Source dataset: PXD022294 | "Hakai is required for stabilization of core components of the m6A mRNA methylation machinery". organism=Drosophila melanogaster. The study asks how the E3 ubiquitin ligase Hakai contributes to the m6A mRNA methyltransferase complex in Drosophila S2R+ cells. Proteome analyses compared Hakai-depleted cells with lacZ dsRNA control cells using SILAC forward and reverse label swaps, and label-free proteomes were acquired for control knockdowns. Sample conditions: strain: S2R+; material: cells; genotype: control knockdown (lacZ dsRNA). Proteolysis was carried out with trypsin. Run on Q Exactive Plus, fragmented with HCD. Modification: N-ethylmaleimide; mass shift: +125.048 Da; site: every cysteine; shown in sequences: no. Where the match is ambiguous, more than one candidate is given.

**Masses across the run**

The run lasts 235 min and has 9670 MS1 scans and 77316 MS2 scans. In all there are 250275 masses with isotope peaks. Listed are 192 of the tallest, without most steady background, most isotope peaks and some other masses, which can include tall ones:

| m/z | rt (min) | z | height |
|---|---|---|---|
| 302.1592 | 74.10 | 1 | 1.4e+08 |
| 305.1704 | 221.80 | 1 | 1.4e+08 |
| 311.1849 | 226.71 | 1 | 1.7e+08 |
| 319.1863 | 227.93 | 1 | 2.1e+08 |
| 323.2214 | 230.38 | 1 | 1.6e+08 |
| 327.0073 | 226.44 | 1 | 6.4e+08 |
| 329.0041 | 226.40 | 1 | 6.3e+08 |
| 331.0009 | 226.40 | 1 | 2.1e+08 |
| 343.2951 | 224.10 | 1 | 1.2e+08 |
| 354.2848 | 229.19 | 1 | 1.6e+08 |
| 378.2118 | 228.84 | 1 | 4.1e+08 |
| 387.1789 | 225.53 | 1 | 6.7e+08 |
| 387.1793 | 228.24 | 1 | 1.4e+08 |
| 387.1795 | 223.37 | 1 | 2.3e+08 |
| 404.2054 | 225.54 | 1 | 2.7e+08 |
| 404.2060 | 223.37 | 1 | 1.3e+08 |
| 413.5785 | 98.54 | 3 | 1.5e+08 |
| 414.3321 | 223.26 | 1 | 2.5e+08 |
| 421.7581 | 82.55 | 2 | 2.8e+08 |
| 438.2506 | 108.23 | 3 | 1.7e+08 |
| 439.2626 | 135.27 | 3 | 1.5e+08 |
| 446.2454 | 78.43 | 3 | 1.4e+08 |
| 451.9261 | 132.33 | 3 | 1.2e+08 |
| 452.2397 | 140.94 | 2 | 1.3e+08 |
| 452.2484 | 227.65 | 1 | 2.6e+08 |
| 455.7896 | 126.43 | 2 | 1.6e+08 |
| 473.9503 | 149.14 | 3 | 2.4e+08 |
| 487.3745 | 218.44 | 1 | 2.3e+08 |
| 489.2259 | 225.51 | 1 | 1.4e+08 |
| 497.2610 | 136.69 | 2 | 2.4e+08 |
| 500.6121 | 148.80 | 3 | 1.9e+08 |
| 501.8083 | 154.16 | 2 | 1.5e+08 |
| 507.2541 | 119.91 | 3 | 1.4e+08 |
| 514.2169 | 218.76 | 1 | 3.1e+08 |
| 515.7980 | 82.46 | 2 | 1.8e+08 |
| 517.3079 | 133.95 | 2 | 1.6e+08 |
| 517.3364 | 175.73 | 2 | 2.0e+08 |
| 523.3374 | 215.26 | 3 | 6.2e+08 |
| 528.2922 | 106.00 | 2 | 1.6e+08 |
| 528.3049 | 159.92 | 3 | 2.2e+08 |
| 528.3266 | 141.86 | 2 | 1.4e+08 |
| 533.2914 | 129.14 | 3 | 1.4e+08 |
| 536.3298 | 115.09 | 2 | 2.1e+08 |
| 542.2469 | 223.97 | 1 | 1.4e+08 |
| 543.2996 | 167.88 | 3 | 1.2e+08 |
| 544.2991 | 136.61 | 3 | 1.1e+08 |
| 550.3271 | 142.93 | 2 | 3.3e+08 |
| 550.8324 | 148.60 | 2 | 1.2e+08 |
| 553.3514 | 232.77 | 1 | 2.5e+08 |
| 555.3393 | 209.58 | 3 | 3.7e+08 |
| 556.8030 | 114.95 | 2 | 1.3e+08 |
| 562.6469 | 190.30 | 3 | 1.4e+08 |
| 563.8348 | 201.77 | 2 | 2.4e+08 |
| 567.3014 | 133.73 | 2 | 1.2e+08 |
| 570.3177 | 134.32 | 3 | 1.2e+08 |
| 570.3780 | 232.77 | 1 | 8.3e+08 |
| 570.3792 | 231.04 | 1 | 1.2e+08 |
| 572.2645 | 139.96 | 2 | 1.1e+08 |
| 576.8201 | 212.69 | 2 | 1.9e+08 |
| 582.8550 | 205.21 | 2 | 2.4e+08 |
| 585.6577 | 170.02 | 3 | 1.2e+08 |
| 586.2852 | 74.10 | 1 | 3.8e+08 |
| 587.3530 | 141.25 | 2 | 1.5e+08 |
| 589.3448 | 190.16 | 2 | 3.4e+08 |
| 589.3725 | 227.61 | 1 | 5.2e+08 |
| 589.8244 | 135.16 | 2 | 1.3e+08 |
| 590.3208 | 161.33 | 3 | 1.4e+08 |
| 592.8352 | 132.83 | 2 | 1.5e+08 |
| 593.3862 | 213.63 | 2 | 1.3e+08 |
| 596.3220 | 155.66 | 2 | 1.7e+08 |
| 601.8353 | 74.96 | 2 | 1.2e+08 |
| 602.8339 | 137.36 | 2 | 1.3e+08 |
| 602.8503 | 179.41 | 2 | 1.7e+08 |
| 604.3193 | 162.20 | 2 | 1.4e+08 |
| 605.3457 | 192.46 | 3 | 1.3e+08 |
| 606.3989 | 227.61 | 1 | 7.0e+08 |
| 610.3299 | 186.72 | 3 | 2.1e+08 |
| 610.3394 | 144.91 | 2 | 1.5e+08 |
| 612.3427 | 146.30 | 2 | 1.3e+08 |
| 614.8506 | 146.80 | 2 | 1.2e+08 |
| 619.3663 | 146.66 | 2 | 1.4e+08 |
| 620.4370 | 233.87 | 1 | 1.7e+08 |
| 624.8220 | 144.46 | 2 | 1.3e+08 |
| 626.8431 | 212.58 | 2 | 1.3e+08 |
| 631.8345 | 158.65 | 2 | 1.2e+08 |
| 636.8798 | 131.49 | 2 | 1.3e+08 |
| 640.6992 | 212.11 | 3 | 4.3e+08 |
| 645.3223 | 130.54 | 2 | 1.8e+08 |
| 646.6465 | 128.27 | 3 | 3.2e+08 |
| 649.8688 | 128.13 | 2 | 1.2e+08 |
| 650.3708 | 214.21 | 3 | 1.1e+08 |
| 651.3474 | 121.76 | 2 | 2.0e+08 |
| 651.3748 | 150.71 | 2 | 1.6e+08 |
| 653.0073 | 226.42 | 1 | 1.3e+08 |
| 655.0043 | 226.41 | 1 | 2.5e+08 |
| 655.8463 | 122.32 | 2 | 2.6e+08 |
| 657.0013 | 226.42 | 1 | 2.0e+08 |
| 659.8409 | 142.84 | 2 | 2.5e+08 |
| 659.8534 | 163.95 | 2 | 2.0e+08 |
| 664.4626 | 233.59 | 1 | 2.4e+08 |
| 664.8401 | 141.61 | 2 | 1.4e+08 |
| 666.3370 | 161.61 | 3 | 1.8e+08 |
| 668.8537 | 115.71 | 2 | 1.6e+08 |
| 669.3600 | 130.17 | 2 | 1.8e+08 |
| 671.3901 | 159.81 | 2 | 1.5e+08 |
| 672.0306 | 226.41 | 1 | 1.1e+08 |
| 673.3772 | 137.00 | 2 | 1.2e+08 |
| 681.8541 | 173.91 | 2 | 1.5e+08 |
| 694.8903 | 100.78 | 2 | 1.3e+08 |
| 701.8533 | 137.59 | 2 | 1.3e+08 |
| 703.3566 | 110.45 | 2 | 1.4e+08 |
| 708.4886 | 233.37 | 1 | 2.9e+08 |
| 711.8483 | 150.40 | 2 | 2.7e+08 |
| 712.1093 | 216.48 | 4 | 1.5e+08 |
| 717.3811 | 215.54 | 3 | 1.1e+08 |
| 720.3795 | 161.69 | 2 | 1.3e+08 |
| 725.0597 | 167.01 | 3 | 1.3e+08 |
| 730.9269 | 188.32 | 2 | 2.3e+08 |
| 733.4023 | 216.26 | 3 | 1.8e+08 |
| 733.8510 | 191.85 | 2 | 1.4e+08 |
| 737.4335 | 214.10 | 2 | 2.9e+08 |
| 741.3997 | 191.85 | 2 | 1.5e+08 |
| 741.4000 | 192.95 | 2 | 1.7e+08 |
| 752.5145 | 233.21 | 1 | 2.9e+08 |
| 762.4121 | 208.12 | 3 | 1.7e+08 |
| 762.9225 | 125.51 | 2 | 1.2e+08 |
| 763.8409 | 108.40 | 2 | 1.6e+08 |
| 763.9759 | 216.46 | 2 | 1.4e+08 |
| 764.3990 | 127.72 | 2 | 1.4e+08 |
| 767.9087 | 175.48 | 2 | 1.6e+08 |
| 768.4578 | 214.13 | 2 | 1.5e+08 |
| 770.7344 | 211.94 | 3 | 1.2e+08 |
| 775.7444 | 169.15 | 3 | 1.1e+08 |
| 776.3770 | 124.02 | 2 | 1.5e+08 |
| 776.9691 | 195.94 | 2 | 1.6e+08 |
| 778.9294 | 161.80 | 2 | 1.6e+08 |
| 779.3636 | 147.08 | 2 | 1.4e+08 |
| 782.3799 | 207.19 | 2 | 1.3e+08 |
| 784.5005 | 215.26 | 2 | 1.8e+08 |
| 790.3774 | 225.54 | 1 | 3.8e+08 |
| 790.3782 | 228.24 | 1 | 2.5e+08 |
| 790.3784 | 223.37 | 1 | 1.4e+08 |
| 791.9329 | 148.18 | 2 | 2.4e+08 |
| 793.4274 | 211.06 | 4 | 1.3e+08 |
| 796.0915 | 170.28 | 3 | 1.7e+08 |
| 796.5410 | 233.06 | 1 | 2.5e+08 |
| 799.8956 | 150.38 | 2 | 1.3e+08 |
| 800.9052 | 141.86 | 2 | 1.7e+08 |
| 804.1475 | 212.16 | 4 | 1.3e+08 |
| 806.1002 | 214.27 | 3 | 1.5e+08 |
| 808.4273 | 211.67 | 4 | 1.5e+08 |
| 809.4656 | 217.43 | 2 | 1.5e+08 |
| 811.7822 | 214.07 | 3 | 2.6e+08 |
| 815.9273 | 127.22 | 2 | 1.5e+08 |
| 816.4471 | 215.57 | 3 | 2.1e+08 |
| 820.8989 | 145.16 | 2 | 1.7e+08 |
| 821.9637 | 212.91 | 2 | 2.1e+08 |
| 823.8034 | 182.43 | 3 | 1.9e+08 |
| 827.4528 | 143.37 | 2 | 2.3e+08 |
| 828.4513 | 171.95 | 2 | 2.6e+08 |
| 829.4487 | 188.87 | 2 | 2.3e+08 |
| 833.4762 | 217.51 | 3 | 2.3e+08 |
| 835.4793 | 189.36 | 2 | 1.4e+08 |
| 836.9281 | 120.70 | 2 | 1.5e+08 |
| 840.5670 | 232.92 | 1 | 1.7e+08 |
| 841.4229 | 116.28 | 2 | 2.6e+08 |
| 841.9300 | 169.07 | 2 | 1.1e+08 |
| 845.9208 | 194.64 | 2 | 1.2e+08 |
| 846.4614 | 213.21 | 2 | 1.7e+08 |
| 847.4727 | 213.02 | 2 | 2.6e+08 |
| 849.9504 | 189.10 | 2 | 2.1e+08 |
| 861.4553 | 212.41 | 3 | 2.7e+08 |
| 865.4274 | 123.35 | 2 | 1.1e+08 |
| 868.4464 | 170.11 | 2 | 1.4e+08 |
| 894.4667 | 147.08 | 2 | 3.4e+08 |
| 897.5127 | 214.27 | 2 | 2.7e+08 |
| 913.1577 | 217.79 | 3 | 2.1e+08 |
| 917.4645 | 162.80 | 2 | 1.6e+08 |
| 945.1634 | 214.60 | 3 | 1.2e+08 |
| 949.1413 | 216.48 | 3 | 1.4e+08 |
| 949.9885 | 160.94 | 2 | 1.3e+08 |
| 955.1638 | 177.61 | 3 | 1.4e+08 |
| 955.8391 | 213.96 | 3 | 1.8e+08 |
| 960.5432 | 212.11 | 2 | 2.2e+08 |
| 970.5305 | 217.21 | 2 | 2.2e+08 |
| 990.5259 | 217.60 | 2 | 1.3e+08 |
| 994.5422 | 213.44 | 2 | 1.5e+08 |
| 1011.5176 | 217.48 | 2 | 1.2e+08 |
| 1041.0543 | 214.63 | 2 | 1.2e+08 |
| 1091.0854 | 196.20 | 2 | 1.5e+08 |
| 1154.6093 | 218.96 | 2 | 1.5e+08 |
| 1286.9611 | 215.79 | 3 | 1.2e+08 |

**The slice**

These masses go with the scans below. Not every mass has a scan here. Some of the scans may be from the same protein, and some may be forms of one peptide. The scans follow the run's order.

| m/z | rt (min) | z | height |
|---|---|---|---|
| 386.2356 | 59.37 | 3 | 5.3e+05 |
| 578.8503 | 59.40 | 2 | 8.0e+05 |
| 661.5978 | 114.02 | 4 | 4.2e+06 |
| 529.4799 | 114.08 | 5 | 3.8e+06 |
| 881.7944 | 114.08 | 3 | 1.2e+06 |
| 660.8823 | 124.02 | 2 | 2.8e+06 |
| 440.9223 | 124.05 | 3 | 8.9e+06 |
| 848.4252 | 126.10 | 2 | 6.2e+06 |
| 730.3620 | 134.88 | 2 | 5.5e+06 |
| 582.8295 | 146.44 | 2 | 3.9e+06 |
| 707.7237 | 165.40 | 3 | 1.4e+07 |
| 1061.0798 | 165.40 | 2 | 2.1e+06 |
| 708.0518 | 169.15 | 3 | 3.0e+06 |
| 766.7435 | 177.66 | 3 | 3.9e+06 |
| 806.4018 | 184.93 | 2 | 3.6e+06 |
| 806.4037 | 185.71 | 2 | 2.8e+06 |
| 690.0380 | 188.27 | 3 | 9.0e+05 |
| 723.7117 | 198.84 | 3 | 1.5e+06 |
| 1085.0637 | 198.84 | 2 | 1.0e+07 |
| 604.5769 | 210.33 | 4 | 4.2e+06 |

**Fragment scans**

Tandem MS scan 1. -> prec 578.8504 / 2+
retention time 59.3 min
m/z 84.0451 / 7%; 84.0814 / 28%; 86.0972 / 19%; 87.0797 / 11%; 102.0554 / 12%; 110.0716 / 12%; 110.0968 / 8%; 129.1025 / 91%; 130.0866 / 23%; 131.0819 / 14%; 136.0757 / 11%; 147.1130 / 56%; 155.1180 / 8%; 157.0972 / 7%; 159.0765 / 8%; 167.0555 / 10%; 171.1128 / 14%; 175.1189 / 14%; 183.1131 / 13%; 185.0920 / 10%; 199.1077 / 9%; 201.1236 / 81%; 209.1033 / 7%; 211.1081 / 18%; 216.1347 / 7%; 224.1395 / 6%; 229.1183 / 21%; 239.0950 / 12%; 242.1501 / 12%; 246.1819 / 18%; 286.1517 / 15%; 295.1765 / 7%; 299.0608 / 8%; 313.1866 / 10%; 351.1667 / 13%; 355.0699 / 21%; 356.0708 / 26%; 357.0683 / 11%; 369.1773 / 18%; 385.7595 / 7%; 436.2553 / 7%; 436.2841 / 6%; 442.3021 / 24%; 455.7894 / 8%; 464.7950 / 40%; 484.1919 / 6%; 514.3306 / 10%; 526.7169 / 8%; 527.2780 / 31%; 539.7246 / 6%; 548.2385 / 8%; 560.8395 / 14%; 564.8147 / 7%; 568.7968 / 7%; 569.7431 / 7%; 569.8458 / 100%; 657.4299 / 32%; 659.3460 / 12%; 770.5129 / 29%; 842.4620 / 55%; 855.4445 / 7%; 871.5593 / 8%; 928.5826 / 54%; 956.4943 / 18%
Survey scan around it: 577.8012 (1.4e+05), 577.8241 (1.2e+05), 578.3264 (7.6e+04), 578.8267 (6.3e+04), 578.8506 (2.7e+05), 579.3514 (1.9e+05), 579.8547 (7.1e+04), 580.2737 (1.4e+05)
Peak assignments:
y1	147.11
y2	246.18
y4	442.30
y6	657.43
y7	770.51
y7++	385.76
y8	871.56
y8++	436.28
y9	928.58
y9++	464.80
y10++	514.33
b2	229.12
y1-H2O	129.10
y1-NH3	130.09
y9-H2O++	455.79
b2-H2O	211.11
b4-H2O	369.18
a1	102.06
a2	201.12
prec-H2O++	569.85
internal GT-CO	131.08
internal VG	157.10
internal GT	159.08
internal SK	216.13
internal SKP-H2O	295.18
internal SKP	313.19
immonium E-H2O	84.05
immonium K-NH3	84.08
immonium L/I	86.10
Best match: EVGTLSKPVVK
How sure: confident
Source protein: FI22513p1 (Pdpr, Q9W4K8)

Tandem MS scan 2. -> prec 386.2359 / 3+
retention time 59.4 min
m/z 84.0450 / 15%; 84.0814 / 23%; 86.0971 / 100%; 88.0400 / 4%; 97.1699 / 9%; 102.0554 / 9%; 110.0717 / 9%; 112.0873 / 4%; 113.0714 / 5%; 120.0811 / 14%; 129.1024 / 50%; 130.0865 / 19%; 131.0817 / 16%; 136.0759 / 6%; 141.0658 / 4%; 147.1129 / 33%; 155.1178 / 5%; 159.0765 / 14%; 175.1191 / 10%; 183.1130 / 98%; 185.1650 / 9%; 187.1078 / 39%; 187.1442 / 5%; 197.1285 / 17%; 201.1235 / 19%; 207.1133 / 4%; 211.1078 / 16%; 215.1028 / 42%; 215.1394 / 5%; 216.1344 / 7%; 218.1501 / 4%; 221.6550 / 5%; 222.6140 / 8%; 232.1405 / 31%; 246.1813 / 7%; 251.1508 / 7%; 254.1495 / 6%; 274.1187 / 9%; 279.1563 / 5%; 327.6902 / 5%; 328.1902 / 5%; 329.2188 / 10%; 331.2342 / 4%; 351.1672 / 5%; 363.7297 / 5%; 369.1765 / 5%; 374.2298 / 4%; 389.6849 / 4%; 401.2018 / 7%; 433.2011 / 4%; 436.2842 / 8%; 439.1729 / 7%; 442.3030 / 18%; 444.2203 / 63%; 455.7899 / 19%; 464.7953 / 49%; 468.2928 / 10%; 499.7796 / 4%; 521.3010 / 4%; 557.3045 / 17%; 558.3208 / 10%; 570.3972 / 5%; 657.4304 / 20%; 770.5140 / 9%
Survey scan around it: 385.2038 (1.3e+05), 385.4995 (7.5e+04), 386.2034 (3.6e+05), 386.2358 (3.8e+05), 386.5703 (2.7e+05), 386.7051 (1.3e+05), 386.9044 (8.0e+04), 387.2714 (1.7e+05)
Same neutral mass as scan 1, at another charge and at about the same time. Recurring here: that scan's y1, y2, y4, y6, y7, y8++ and y9++.
Peak assignments:
y1	147.11
y2	246.18
y4	442.30
y4++	221.66
y5	570.40
y6	657.43
y6++	329.22
y7	770.51
y8++	436.28
y9++	464.80
y1-H2O	129.10
y1-NH3	130.09
y9-H2O++	455.79
b2-H2O	211.11
b4-H2O	369.18
a1	102.06
a2	201.12
immonium E-H2O	84.05
immonium K-NH3	84.08
immonium L/I	86.10
Best match: EVGTLSKPVVK
How sure: confident
Source protein: FI22513p1 (Pdpr, Q9W4K8)

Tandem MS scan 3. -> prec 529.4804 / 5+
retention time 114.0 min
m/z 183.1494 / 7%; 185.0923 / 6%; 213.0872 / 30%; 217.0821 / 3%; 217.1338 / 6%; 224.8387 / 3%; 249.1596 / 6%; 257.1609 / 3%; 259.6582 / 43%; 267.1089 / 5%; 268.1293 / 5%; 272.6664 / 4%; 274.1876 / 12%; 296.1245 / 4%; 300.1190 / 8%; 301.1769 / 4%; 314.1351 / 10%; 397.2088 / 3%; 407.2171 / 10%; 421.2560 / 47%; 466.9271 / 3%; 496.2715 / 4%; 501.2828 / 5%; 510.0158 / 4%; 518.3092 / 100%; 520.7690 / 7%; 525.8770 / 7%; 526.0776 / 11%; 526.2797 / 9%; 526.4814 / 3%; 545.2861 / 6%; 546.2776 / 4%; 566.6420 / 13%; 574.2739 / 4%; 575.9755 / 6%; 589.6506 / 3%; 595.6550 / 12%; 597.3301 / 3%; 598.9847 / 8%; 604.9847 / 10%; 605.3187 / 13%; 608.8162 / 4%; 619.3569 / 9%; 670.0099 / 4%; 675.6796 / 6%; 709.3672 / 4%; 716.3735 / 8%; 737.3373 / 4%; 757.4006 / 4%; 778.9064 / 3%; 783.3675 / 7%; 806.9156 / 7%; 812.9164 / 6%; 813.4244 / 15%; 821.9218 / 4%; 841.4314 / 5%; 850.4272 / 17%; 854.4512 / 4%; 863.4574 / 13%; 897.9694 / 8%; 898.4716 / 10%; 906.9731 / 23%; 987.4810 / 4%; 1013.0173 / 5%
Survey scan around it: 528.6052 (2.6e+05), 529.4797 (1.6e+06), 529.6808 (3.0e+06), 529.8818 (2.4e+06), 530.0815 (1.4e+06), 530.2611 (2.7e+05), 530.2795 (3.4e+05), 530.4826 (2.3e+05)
Peak assignments:
y2	274.19
y3	421.26
y4	518.31
y4++	259.66
y5	619.36
b5	574.27
b6	737.34
b7	850.43
b8	987.48
b10++	608.82
b14++	806.92
b15++	863.46
b15+++	575.98
b16++	906.97
b16+++	604.98
b18++	1013.02
b18+++	675.68
b19+++	709.37
y2-NH3	257.16
y4-NH3	501.28
y5-H2O++	301.18
y6-H2O	716.37
y7-H2O	813.42
y7-H2O++	407.22
b15-H2O++	854.45
b16-H2O++	897.97
a5	546.28
prec-H2O^5	525.88
prec-NH3^5	526.08
internal SP	185.09
internal PD	213.09
internal DT	217.08
internal EH	267.11
internal PDT-H2O	296.12
internal SPD	300.12
internal PDT	314.14
internal PIEG	397.21
prec-NH3^5 isotope	526.28
prec-NH3^5 2nd isotope	526.48
b16+++ isotope	605.32
b16-H2O++ isotope	898.47
Best match: AVEHHYLHTKPIEGLSPDTPFVR
How sure: confident
Source protein: FI22513p1 (Pdpr, Q9W4K8)

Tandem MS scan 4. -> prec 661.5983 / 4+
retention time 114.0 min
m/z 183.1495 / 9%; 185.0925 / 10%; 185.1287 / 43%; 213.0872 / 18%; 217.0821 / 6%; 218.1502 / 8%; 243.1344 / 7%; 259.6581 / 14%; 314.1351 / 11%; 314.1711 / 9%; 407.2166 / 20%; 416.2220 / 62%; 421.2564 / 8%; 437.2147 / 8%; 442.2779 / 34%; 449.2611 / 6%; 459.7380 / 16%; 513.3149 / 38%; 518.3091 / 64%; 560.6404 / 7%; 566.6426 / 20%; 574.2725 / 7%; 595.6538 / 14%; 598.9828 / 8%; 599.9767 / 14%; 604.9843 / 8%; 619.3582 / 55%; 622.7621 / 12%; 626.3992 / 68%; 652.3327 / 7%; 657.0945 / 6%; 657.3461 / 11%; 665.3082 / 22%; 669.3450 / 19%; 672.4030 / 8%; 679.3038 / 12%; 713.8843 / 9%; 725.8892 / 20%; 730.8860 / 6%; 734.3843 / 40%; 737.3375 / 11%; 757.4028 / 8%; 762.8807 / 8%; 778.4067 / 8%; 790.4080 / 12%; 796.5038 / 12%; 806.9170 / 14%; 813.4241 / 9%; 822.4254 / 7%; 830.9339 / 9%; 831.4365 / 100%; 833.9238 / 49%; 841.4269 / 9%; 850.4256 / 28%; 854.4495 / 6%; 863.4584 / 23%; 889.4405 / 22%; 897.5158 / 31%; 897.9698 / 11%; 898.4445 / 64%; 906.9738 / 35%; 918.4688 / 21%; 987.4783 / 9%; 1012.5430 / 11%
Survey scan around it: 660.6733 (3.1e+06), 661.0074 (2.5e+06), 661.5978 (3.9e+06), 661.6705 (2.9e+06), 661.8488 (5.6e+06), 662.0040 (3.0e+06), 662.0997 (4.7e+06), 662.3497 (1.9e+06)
Same neutral mass as scan 3, in a different charge state and at about the same time. The peaks in common include that scan's b14++, b15++, b16++, b16+++, y3, y4, y4++ and y5.
Peak assignments:
y3	421.26
y4	518.31
y4++	259.66
y5	619.36
y6	734.38
y7	831.44
y7++	416.22
y8	918.47
y8++	459.74
b4	437.21
b5	574.27
b6	737.34
b7	850.43
b8	987.48
b11++	657.35
b12++	713.88
b13++	778.41
b14++	806.92
b15++	863.46
b16++	906.97
b16+++	604.98
y7-H2O	813.42
y7-H2O++	407.22
b15-H2O++	854.45
b16-H2O++	897.97
a7	822.43
prec-H2O++++	657.09
internal SP	185.09
internal PD	213.09
internal DT	217.08
internal IE	243.13
internal PDT	314.14
Best match: AVEHHYLHTKPIEGLSPDTPFVR
How sure: confident
Source protein: FI22513p1 (Pdpr, Q9W4K8)
Likely co-fragmented peptide: ALESEITSHDPQLQNVAK, charge 3, m/z 660.67; its peaks: b2 185.13, y2 218.15, b3 314.17, y6 672.40, y8 897.52, y9 1012.54

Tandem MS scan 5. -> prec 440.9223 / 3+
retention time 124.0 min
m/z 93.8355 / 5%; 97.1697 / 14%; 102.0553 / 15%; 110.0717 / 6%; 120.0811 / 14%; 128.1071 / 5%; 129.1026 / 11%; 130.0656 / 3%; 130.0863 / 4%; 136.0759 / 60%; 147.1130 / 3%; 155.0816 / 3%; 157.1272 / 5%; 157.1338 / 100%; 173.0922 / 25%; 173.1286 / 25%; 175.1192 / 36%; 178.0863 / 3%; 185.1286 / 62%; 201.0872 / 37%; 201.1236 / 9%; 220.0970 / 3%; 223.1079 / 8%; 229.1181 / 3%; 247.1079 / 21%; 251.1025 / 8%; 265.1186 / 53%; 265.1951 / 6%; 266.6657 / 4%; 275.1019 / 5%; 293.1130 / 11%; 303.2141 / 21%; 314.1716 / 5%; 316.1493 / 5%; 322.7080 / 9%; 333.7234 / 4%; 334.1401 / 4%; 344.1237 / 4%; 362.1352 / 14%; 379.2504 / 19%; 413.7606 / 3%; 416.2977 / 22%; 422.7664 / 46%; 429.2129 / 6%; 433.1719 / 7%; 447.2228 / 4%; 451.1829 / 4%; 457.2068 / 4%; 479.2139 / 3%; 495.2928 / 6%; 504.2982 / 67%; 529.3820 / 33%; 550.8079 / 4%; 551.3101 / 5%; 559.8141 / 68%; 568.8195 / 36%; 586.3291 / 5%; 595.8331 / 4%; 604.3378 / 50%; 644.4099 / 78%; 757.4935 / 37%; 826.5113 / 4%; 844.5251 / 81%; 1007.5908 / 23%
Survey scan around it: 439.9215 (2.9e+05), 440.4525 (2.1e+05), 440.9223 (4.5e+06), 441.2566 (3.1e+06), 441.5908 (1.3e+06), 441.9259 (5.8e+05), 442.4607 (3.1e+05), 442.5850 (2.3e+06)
Peak assignments:
y1	175.12
y2	303.21
y3	416.30
y4	529.38
y4++	265.20
y5	644.41
y5++	322.71
y6	757.49
y6++	379.25
y7	844.53
y7++	422.77
y8	1007.59
y8++	504.30
y9++	568.82
y10++	604.34
b2	185.13
b3	314.17
y7-H2O	826.51
y7-H2O++	413.76
y8-H2O++	495.29
y9-H2O++	559.81
a2	157.13
internal AE-CO	173.09
internal SI-CO	173.13
internal AE	201.09
internal SI	201.12
internal YS-CO	223.11
internal ID	229.12
internal YS	251.10
internal EY-CO	265.12
internal EY-H2O	275.10
internal EY	293.11
internal SID	316.15
internal AEYS	451.18
internal YSID	479.21
immonium E	102.06
immonium Y	136.08
Best match: LAEYSIDLIKR
How sure: confident
Source protein: FI22513p1 (Pdpr, Q9W4K8)

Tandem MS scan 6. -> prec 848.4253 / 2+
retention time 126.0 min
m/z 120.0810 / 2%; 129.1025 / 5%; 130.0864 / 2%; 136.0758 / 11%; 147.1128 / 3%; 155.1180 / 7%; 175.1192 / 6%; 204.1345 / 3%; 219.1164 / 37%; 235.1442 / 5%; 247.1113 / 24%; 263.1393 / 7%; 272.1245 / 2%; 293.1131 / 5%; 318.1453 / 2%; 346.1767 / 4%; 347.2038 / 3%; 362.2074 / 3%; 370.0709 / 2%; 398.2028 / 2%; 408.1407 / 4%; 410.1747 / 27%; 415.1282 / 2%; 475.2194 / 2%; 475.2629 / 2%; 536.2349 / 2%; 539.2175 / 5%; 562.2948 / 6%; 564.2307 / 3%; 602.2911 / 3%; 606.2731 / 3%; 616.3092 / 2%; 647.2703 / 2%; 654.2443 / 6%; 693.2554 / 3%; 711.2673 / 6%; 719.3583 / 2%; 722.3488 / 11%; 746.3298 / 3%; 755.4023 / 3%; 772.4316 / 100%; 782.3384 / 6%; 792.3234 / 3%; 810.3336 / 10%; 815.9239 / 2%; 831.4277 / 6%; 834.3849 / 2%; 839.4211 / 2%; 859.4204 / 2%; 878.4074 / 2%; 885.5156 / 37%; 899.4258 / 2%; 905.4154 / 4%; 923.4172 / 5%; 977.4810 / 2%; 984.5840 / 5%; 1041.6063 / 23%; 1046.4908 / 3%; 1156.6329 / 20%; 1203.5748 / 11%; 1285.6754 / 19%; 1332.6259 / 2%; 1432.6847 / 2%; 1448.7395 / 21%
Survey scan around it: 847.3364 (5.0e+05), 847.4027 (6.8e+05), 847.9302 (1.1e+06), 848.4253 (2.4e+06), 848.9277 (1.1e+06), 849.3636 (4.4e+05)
Peak assignments:
y1	175.12
y3	347.20
y4	475.26
y5	562.29
y7	772.43
y8	885.52
y9	984.58
y10	1041.61
y11	1156.63
y12	1285.68
y13	1448.74
b2	247.11
b3	410.17
b4	539.22
b5	654.24
b6	711.27
b7	810.33
b8	923.42
y7-NH3	755.40
b3-CH4SO	346.18
b4-CH4SO	475.22
b6-CH4SO	647.27
b6-H2O	693.26
b7-H2O	792.32
b8-CH4SO	859.42
b8-H2O	905.42
a2	219.12
a7	782.34
prec-CH4SO++	815.92
internal VY-CO	235.14
internal VY	263.14
internal DGV	272.12
internal YE	293.11
internal YED	408.14
immonium Y	136.08
Best match: M[Oxidation]VYEDGVIPLSQTAR with an M+1 precursor
How sure: confident
Source protein: FI22513p1 (Pdpr, Q9W4K8)

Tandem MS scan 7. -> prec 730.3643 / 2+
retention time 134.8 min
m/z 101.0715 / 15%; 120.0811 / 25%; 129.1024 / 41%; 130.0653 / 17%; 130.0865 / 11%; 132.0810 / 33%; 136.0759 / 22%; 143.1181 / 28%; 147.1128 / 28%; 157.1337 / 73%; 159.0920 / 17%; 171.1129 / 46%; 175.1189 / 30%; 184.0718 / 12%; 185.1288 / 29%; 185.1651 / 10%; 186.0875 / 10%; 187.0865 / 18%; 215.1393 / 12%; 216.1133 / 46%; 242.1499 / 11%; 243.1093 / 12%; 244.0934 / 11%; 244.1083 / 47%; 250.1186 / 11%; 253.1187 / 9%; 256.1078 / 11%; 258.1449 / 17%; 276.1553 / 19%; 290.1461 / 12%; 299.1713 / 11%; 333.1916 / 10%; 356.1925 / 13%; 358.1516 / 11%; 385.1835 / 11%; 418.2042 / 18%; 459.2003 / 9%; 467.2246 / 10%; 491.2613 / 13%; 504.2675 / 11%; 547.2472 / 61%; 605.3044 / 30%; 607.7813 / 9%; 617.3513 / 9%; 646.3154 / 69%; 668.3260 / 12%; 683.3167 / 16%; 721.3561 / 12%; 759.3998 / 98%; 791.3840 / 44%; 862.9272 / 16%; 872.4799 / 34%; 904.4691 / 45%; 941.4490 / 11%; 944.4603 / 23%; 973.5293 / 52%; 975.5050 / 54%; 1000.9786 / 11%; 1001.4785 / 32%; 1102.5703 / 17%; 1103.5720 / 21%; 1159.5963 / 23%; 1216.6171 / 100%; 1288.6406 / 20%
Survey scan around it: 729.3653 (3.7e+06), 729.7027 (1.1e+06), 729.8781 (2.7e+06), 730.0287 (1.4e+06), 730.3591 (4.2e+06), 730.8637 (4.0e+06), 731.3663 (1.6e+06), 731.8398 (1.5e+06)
Peak assignments:
y1	175.12
y2	290.15
y3	418.20
y4	547.25
y5	646.32
y6	759.40
y7	872.48
y8	973.53
y9	1102.57
y10	1159.60
y11	1216.62
b2	244.11
b4	358.15
b7-H2O	683.32
a2	216.11
prec-H2O++	721.36
internal TL	215.14
internal QD	244.09
immonium Q	101.07
immonium W	159.09
y9 isotope	1103.57
Best match: GWGGETLLVEQDR
How sure: confident
Source protein: FI22513p1 (Pdpr, Q9W4K8)

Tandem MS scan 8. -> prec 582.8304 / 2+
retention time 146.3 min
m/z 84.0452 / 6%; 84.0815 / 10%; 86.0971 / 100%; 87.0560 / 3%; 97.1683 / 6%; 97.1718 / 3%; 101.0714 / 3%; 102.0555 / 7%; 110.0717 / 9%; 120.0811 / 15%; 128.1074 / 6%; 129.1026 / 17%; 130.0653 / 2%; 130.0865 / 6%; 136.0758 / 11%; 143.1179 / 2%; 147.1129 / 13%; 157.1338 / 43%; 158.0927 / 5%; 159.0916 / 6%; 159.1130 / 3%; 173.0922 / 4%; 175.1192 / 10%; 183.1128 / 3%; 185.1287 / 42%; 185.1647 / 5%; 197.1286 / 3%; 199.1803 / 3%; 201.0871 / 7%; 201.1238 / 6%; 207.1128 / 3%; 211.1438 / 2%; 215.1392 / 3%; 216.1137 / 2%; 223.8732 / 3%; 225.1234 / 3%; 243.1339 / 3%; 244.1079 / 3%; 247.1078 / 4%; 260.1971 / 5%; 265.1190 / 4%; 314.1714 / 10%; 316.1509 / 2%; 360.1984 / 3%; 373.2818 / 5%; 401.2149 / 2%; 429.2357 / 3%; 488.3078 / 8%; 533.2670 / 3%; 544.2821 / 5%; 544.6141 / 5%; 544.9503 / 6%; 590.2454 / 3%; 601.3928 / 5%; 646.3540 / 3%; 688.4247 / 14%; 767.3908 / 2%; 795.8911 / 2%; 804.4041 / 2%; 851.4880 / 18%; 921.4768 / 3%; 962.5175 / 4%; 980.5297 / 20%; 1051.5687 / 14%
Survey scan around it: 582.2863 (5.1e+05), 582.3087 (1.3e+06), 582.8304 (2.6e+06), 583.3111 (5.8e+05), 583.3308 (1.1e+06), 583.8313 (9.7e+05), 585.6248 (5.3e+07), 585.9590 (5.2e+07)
Against scan 5, the neutral mass is about 156.10 Da lighter. Shared peaks include that scan's b2 and b3. Moved by the same mass: scan 5's y2 to 147.11 (y1 here), y3 to 260.20 (y2 here), y4 to 373.28 (y3 here), y5 to 488.31 (y4 here), y6 to 601.39 (y5 here).
Peak assignments:
y1	147.11
y2	260.20
y3	373.28
y4	488.31
y5	601.39
y6	688.42
y7	851.49
y8	980.53
y9	1051.57
b2	185.13
b3	314.17
y1-H2O	129.10
y1-NH3	130.09
y8-H2O	962.52
a2	157.13
internal AE-CO	173.09
internal SI-H2O	183.11
internal AE	201.09
internal SI	201.12
internal SID	316.15
internal SIDL	429.24
immonium E-H2O	84.05
immonium K-NH3	84.08
immonium L/I	86.10
immonium E	102.06
immonium Y	136.08
Best match: LAEYSIDLIK
How sure: confident
Source protein: FI22513p1 (Pdpr, Q9W4K8)

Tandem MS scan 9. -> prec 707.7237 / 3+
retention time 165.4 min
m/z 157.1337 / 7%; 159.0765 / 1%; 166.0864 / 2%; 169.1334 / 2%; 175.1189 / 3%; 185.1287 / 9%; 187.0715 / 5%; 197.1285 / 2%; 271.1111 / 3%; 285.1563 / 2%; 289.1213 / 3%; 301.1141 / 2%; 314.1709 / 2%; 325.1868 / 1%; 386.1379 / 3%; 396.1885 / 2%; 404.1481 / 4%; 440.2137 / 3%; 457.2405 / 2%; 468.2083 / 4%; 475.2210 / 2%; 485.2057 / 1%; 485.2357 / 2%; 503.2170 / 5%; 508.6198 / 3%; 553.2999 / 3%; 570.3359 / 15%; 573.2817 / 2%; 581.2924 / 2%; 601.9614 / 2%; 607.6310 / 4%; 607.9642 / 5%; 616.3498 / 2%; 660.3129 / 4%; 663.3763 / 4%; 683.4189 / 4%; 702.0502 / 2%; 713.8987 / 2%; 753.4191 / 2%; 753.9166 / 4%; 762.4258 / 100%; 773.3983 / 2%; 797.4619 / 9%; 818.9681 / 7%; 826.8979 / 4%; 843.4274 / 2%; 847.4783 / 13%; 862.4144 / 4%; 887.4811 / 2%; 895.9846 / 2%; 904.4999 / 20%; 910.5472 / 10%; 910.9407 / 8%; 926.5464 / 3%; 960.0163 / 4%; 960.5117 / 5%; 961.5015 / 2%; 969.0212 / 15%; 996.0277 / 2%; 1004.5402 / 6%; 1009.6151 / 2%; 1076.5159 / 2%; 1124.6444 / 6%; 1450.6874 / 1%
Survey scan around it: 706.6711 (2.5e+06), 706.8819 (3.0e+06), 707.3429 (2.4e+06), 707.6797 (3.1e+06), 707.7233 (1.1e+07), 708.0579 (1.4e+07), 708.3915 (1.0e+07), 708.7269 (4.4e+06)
Peak assignments:
y1	175.12
y9	926.55
y12++	663.38
y13++	713.90
y14++	762.43
y15++	818.97
y16++	847.48
y17++	904.50
y18++	969.02
y19++	1004.54
b2	185.13
b3	314.17
b5	485.24
y14-H2O++	753.42
y14-NH3++	753.92
y17-NH3++	895.98
y18-H2O++	960.02
y18-NH3++	960.51
y19-NH3++	996.03
b5-NH3	468.21
b6-NH3	581.29
a2	157.13
a5	457.24
prec-NH3+++	702.05
internal TG	159.08
internal PV-CO	169.13
internal PV	197.13
internal NGL	285.16
internal ENG	301.11
Best match: LAENGLPTGWRPVGSLNLAR
How sure: confident
Source protein: FI22513p1 (Pdpr, Q9W4K8)

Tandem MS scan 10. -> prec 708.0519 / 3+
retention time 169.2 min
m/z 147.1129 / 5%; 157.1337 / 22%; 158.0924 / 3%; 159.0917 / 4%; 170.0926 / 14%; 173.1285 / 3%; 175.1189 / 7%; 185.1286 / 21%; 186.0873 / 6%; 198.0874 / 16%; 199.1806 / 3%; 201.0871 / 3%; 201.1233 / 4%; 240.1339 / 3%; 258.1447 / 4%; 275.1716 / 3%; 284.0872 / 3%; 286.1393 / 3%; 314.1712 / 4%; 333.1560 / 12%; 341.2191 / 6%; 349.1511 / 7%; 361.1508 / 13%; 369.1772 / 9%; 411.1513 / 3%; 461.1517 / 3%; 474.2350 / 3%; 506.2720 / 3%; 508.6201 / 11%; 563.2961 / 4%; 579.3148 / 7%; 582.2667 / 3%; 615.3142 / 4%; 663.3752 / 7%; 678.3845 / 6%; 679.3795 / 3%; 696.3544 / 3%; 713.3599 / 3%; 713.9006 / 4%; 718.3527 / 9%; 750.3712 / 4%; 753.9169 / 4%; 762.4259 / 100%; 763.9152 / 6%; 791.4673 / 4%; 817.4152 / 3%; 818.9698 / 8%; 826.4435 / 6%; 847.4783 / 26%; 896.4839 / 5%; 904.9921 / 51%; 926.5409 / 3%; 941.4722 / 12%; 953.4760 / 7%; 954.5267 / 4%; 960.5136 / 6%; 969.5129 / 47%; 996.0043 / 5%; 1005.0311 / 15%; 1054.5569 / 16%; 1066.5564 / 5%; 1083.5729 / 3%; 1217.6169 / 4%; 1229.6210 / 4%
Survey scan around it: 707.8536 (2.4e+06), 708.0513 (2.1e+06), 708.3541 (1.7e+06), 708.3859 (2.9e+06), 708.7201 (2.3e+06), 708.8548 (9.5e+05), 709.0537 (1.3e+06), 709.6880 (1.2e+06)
Compared with scan 9, the neutral mass is about 0.98 Da heavier. The peaks in common include scan 9's b3, y1, y9, y12++, y13++, y14++, y15++ and y16++. Moved by the same mass, divided by the ion's charge: that scan's y17++ to 904.99, y18++ to 969.51, y19++ to 1005.03.
Peak assignments:
y1	175.12
y9	926.54
y12++	663.38
y13++	713.90
y14++	762.43
y15++	818.97
y16++	847.48
y17++	904.99
y18++	969.51
y19++	1005.03
b2	185.13
b3	314.17
b7	696.35
y1-NH3	158.09
y14-NH3++	753.92
y17-NH3++	896.48
y18-H2O++	960.51
a2	157.13
internal SL-CO	173.13
internal AE	201.09
internal SL	201.12
internal GSL-H2O	240.13
internal GSL	258.14
internal N[Deamidated]GL	286.14
internal LNL	341.22
immonium W	159.09
Best match: LAEN[Deamidated]GLPTGWRPVGSLNLAR
How sure: confident
Source protein: FI22513p1 (Pdpr, Q9W4K8)

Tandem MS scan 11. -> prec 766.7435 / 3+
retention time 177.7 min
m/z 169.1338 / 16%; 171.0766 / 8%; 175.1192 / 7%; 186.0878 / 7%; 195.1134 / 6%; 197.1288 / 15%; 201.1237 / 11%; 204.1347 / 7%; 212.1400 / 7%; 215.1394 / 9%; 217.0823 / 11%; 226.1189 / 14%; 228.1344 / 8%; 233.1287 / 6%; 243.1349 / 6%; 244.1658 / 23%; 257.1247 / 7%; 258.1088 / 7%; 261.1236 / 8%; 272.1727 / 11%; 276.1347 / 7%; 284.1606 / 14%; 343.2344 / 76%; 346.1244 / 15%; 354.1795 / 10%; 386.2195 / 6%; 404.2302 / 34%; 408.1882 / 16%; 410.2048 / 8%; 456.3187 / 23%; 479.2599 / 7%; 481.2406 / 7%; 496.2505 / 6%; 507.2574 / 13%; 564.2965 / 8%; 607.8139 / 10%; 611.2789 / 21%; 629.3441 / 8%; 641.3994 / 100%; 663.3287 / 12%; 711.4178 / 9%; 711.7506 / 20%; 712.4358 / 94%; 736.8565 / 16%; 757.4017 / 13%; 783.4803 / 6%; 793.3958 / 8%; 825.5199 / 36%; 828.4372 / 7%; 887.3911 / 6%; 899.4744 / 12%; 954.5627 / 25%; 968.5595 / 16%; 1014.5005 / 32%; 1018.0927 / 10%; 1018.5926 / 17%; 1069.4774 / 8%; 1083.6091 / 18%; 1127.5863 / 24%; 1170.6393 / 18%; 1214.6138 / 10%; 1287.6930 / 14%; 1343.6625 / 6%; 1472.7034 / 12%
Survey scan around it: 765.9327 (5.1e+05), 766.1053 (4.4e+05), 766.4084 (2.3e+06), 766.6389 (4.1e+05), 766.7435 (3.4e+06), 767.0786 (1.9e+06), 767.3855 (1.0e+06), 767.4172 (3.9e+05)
Peak assignments:
y3	343.23
y4	456.32
y6	641.40
y7	712.44
y8	825.52
y9	954.56
y10	1083.61
y11	1170.64
b3	404.23
b5	629.34
b6	757.40
b7	828.44
b8	899.47
b9	1014.50
b10	1127.59
b10++	564.30
b11	1214.61
b11++	607.81
b12	1343.66
b13	1472.70
b13++	736.86
b14++	793.40
b3-H2O	386.22
b12-H2O++	663.33
internal PV-CO	169.13
internal GQ	186.09
internal PV	197.13
internal LS	201.12
internal EL-CO	215.14
internal SE	217.08
internal QP	226.12
internal EL	243.13
internal QQ	257.12
internal AAD	258.11
internal FQ	276.13
internal SEE	346.12
internal QPQ	354.18
internal PQQAA	496.25
internal PQQAAD	611.28
Best match: KFQPQQAADLSEELAGQLPVK with an M+1 precursor
How sure: confident
Source protein: FI22513p1 (Pdpr, Q9W4K8)

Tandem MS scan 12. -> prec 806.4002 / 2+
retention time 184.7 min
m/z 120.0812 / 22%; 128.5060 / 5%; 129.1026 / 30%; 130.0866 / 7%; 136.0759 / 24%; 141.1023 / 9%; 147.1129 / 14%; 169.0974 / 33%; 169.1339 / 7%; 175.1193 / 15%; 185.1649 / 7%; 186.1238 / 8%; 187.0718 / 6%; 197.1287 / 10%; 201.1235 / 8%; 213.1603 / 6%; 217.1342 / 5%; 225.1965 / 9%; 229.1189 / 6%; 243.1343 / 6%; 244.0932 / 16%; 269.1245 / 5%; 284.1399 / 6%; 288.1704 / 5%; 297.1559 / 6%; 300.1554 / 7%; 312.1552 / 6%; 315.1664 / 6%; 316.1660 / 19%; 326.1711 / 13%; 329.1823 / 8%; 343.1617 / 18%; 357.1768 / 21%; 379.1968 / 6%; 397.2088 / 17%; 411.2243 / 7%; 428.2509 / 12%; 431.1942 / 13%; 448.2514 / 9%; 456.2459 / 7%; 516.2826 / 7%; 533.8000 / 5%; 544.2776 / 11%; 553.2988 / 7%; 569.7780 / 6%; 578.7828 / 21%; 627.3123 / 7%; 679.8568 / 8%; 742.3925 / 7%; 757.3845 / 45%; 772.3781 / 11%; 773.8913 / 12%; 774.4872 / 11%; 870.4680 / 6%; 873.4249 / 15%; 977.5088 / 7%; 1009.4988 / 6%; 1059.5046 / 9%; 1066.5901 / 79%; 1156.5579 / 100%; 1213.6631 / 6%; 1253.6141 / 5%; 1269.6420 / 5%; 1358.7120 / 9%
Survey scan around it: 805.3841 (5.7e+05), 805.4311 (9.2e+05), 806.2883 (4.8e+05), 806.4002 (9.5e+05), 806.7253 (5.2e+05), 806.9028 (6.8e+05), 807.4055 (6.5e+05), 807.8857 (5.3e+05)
Peak assignments:
y1	175.12
y7	772.38
y8	873.42
y9	1059.50
y10	1156.56
y10++	578.78
y11	1269.64
b4	343.16
b5	456.25
b6	553.30
y10-H2O++	569.78
a2	129.10
a3	186.12
a4	315.17
a5	428.25
internal GGE	244.09
internal GEL	300.16
internal GGEL	357.18
internal GELP	397.21
Best match: VGGELPWTACGLAGR
How sure: probable
Source protein: FI22513p1 (Pdpr, Q9W4K8)

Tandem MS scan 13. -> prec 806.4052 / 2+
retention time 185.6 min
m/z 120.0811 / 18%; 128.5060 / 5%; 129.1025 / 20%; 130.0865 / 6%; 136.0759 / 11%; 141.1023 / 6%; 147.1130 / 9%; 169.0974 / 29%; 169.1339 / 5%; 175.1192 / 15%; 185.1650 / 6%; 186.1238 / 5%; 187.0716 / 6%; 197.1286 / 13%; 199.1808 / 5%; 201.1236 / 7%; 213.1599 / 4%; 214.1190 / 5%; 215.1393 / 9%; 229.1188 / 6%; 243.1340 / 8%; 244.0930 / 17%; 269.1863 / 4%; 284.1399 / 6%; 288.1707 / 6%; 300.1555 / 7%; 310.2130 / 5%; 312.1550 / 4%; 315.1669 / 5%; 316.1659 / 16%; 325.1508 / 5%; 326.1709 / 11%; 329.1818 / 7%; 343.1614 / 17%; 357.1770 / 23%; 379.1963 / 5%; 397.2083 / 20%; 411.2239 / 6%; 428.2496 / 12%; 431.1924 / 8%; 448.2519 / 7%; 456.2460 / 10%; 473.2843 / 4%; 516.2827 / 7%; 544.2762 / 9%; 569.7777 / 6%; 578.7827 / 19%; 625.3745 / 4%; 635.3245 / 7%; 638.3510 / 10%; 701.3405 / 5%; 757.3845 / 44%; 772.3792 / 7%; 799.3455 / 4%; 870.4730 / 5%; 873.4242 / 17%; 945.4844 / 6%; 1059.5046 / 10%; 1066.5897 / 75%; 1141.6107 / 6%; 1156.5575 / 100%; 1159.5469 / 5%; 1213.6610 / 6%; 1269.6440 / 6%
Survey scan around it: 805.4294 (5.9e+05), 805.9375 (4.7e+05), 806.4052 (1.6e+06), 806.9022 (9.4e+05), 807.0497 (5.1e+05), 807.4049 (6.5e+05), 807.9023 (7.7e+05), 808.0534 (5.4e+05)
Same precursor as scan 12. Shared peaks include scan 12's b5, y1, y7, y8, y9, y10, y10++ and y11.
Peak assignments:
y1	175.12
y5	473.28
y6	701.34
y7	772.38
y8	873.42
y9	1059.50
y10	1156.56
y10++	578.78
y11	1269.64
y11++	635.32
b3	214.12
b4	343.16
b5	456.25
y10-H2O++	569.78
b4-H2O	325.15
a2	129.10
a3	186.12
a4	315.17
a5	428.25
internal GGE	244.09
internal GEL	300.16
internal GGEL	357.18
internal GELP	397.21
Best match: VGGELPWTACGLAGR
How sure: probable
Source protein: FI22513p1 (Pdpr, Q9W4K8)

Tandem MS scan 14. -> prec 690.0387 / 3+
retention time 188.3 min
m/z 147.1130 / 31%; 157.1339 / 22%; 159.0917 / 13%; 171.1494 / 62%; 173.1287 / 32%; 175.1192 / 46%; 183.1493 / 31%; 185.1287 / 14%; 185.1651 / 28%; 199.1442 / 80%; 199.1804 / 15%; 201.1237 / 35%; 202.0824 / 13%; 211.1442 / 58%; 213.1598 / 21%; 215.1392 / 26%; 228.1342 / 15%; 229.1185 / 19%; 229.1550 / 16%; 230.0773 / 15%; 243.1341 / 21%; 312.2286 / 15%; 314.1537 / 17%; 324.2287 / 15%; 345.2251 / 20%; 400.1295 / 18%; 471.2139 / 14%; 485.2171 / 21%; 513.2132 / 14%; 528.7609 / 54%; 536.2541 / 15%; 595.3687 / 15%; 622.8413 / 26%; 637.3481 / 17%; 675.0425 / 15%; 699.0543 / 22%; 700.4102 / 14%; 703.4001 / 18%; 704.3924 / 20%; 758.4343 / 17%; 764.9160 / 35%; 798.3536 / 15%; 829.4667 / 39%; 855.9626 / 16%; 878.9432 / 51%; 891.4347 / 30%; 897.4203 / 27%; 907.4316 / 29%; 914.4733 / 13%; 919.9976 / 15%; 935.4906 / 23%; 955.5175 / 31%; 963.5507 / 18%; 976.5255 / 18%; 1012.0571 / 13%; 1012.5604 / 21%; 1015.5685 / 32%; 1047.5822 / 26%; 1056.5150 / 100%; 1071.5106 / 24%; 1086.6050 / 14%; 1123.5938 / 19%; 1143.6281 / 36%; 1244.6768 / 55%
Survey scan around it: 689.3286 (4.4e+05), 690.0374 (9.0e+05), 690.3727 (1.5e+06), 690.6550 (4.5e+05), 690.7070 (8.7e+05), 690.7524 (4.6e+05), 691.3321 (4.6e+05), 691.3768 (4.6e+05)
Peak assignments:
y1	175.12
y3	345.23
y5	595.37
y6	758.43
y7	829.47
y9	1015.57
y10	1086.61
y11	1143.63
y12	1244.68
y12++	622.84
y16++	764.92
y17++	878.94
y18++	935.49
b2	199.14
b3	312.23
a2	171.15
internal GGI	228.13
internal CGGG	400.13
Best match: VVICGGGITGASVAYHLGLR
How sure: confident
Source protein: FI22513p1 (Pdpr, Q9W4K8)

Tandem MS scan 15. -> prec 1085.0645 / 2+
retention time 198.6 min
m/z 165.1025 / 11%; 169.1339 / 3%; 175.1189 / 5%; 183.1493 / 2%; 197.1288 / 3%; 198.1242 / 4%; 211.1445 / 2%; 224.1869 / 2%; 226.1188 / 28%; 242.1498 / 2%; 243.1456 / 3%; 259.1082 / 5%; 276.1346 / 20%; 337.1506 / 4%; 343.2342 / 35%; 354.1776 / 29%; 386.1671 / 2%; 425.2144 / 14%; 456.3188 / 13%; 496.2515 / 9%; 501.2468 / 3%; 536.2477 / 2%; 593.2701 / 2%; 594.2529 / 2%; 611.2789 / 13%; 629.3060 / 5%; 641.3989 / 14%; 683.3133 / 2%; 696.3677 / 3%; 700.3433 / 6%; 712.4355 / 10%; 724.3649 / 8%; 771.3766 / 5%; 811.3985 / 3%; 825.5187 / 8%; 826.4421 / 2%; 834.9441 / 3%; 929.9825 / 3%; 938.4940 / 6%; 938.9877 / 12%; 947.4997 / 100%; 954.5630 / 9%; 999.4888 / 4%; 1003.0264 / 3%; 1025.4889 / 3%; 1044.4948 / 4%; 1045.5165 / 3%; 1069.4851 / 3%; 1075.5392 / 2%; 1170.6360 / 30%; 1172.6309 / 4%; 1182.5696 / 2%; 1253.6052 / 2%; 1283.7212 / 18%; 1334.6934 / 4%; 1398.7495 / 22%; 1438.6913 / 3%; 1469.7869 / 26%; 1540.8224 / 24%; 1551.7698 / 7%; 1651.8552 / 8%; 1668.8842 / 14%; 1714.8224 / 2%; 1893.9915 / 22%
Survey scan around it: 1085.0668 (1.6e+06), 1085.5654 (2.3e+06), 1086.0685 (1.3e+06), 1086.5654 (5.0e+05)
Peak assignments:
y3	343.23
y4	456.32
y6	641.40
y7	712.44
y8	825.52
y9	954.56
y11	1170.64
y12	1283.72
y13	1398.75
y14	1469.79
y15	1540.82
y16	1668.88
y16++	834.94
y18	1893.99
y18++	947.50
b2	276.13
b4	501.25
b5	629.31
b6	700.34
b7	771.38
b9	999.49
y16-NH3	1651.86
y18-H2O++	938.49
y18-NH3++	938.99
b2-NH3	259.11
b6-NH3	683.31
internal PV-CO	169.13
internal LP-CO	183.15
internal PV	197.13
internal QP-CO	198.12
internal LP	211.14
internal QP	226.12
internal QL	242.15
internal QPQ	354.18
internal QAAD	386.17
internal PQQA	425.21
internal PQQAA	496.25
internal PQQAAD	611.28
Best match: FQPQQAADLSEELAGQLPVK
How sure: confident
Source protein: FI22513p1 (Pdpr, Q9W4K8)

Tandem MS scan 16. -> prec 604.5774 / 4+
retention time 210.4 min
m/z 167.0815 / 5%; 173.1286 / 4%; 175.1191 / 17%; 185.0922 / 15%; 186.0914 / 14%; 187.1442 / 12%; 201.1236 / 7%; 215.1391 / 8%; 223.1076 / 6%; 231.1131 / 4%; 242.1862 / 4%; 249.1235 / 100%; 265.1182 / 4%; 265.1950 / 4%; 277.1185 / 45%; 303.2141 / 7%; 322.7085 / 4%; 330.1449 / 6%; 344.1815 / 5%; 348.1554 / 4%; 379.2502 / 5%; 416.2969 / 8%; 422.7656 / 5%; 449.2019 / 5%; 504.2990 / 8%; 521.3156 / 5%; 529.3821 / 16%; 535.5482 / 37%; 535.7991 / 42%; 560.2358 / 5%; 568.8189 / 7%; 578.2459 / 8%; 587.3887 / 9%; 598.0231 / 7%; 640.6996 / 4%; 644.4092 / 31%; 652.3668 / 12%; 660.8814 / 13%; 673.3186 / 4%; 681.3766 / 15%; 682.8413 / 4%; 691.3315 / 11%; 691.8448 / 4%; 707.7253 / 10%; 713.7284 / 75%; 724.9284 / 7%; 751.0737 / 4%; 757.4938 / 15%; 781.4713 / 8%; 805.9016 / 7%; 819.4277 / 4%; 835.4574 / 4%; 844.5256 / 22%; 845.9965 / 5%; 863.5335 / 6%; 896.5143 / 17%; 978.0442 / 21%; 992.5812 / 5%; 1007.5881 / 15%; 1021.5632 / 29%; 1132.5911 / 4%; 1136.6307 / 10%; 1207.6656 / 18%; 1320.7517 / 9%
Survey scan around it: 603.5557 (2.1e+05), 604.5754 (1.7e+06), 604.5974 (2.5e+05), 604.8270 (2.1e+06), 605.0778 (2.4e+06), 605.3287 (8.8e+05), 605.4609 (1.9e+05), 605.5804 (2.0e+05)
Relative to scan 5, this peptide measures about 1094.54 Da heavier. The peaks in common include that scan's y5++, y6, y6++, y7, y7++, y8, y8++ and y9++.
Peak assignments:
y1	175.12
y2	303.21
y3	416.30
y4	529.38
y4++	265.20
y5	644.41
y5++	322.71
y6	757.49
y6++	379.25
y7	844.53
y7++	422.77
y8	1007.59
y8++	504.30
y9	1136.63
y9++	568.82
y10	1207.67
y11	1320.75
y11++	660.88
y12++	724.93
y13++	781.47
y13+++	521.32
y14++	846.00
y15++	896.51
y16++	978.04
y16+++	652.37
y17++	1021.56
y17+++	681.38
y18+++	713.73
y18++++	535.55
b2	277.12
a2	249.12
internal PS-H2O	167.08
internal SI-CO	173.13
internal PS	185.09
internal SI	201.12
internal LK	242.19
internal YT	265.12
internal PSY-H2O	330.14
internal TEL	344.18
internal PSY	348.16
internal PSYT	449.20
internal PSYTE	578.25
internal PSYTEL	691.33
y18++++ isotope	535.80
Best match: FEPSYTELKLAEYSIDLIKR
How sure: confident
Source protein: FI22513p1 (Pdpr, Q9W4K8)

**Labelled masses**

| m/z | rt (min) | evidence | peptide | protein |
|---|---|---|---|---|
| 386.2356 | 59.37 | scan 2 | EVGTLSKPVVK | Pdpr |
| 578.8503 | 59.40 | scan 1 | EVGTLSKPVVK | Pdpr |
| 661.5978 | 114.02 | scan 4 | AVEHHYLHTKPIEGLSPDTPFVR | Pdpr |
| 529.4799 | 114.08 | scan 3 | AVEHHYLHTKPIEGLSPDTPFVR | Pdpr |
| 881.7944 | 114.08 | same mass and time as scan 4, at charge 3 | AVEHHYLHTKPIEGLSPDTPFVR | Pdpr |
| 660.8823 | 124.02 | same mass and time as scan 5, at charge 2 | LAEYSIDLIKR | Pdpr |
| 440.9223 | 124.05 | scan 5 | LAEYSIDLIKR | Pdpr |
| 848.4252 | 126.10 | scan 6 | M[Oxidation]VYEDGVIPLSQTAR with an M+1 precursor | Pdpr |
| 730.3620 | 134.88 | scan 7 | GWGGETLLVEQDR | Pdpr |
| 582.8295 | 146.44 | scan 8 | LAEYSIDLIK | Pdpr |
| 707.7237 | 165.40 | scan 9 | LAENGLPTGWRPVGSLNLAR | Pdpr |
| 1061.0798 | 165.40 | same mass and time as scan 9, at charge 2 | LAENGLPTGWRPVGSLNLAR | Pdpr |
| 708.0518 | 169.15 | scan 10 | LAEN[Deamidated]GLPTGWRPVGSLNLAR | Pdpr |
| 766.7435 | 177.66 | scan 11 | KFQPQQAADLSEELAGQLPVK with an M+1 precursor | Pdpr |
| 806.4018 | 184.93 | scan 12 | VGGELPWTACGLAGR | Pdpr |
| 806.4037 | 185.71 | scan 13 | VGGELPWTACGLAGR | Pdpr |
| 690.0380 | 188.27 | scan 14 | VVICGGGITGASVAYHLGLR | Pdpr |
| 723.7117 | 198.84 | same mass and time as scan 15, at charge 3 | FQPQQAADLSEELAGQLPVK | Pdpr |
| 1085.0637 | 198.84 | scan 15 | FQPQQAADLSEELAGQLPVK | Pdpr |
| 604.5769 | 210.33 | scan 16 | FEPSYTELKLAEYSIDLIKR | Pdpr |

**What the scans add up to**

- Scans 1, 2, 3, 4, 5, 6, 7, 8, 9, 10, 11, 12, 13, 14, 15 and 16: 12 peptides of FI22513p1 (Pdpr, Q9W4K8). These scans cover residues 48-68, 71-158, 273-283, 288-310 and 336-350 of its 939 residues.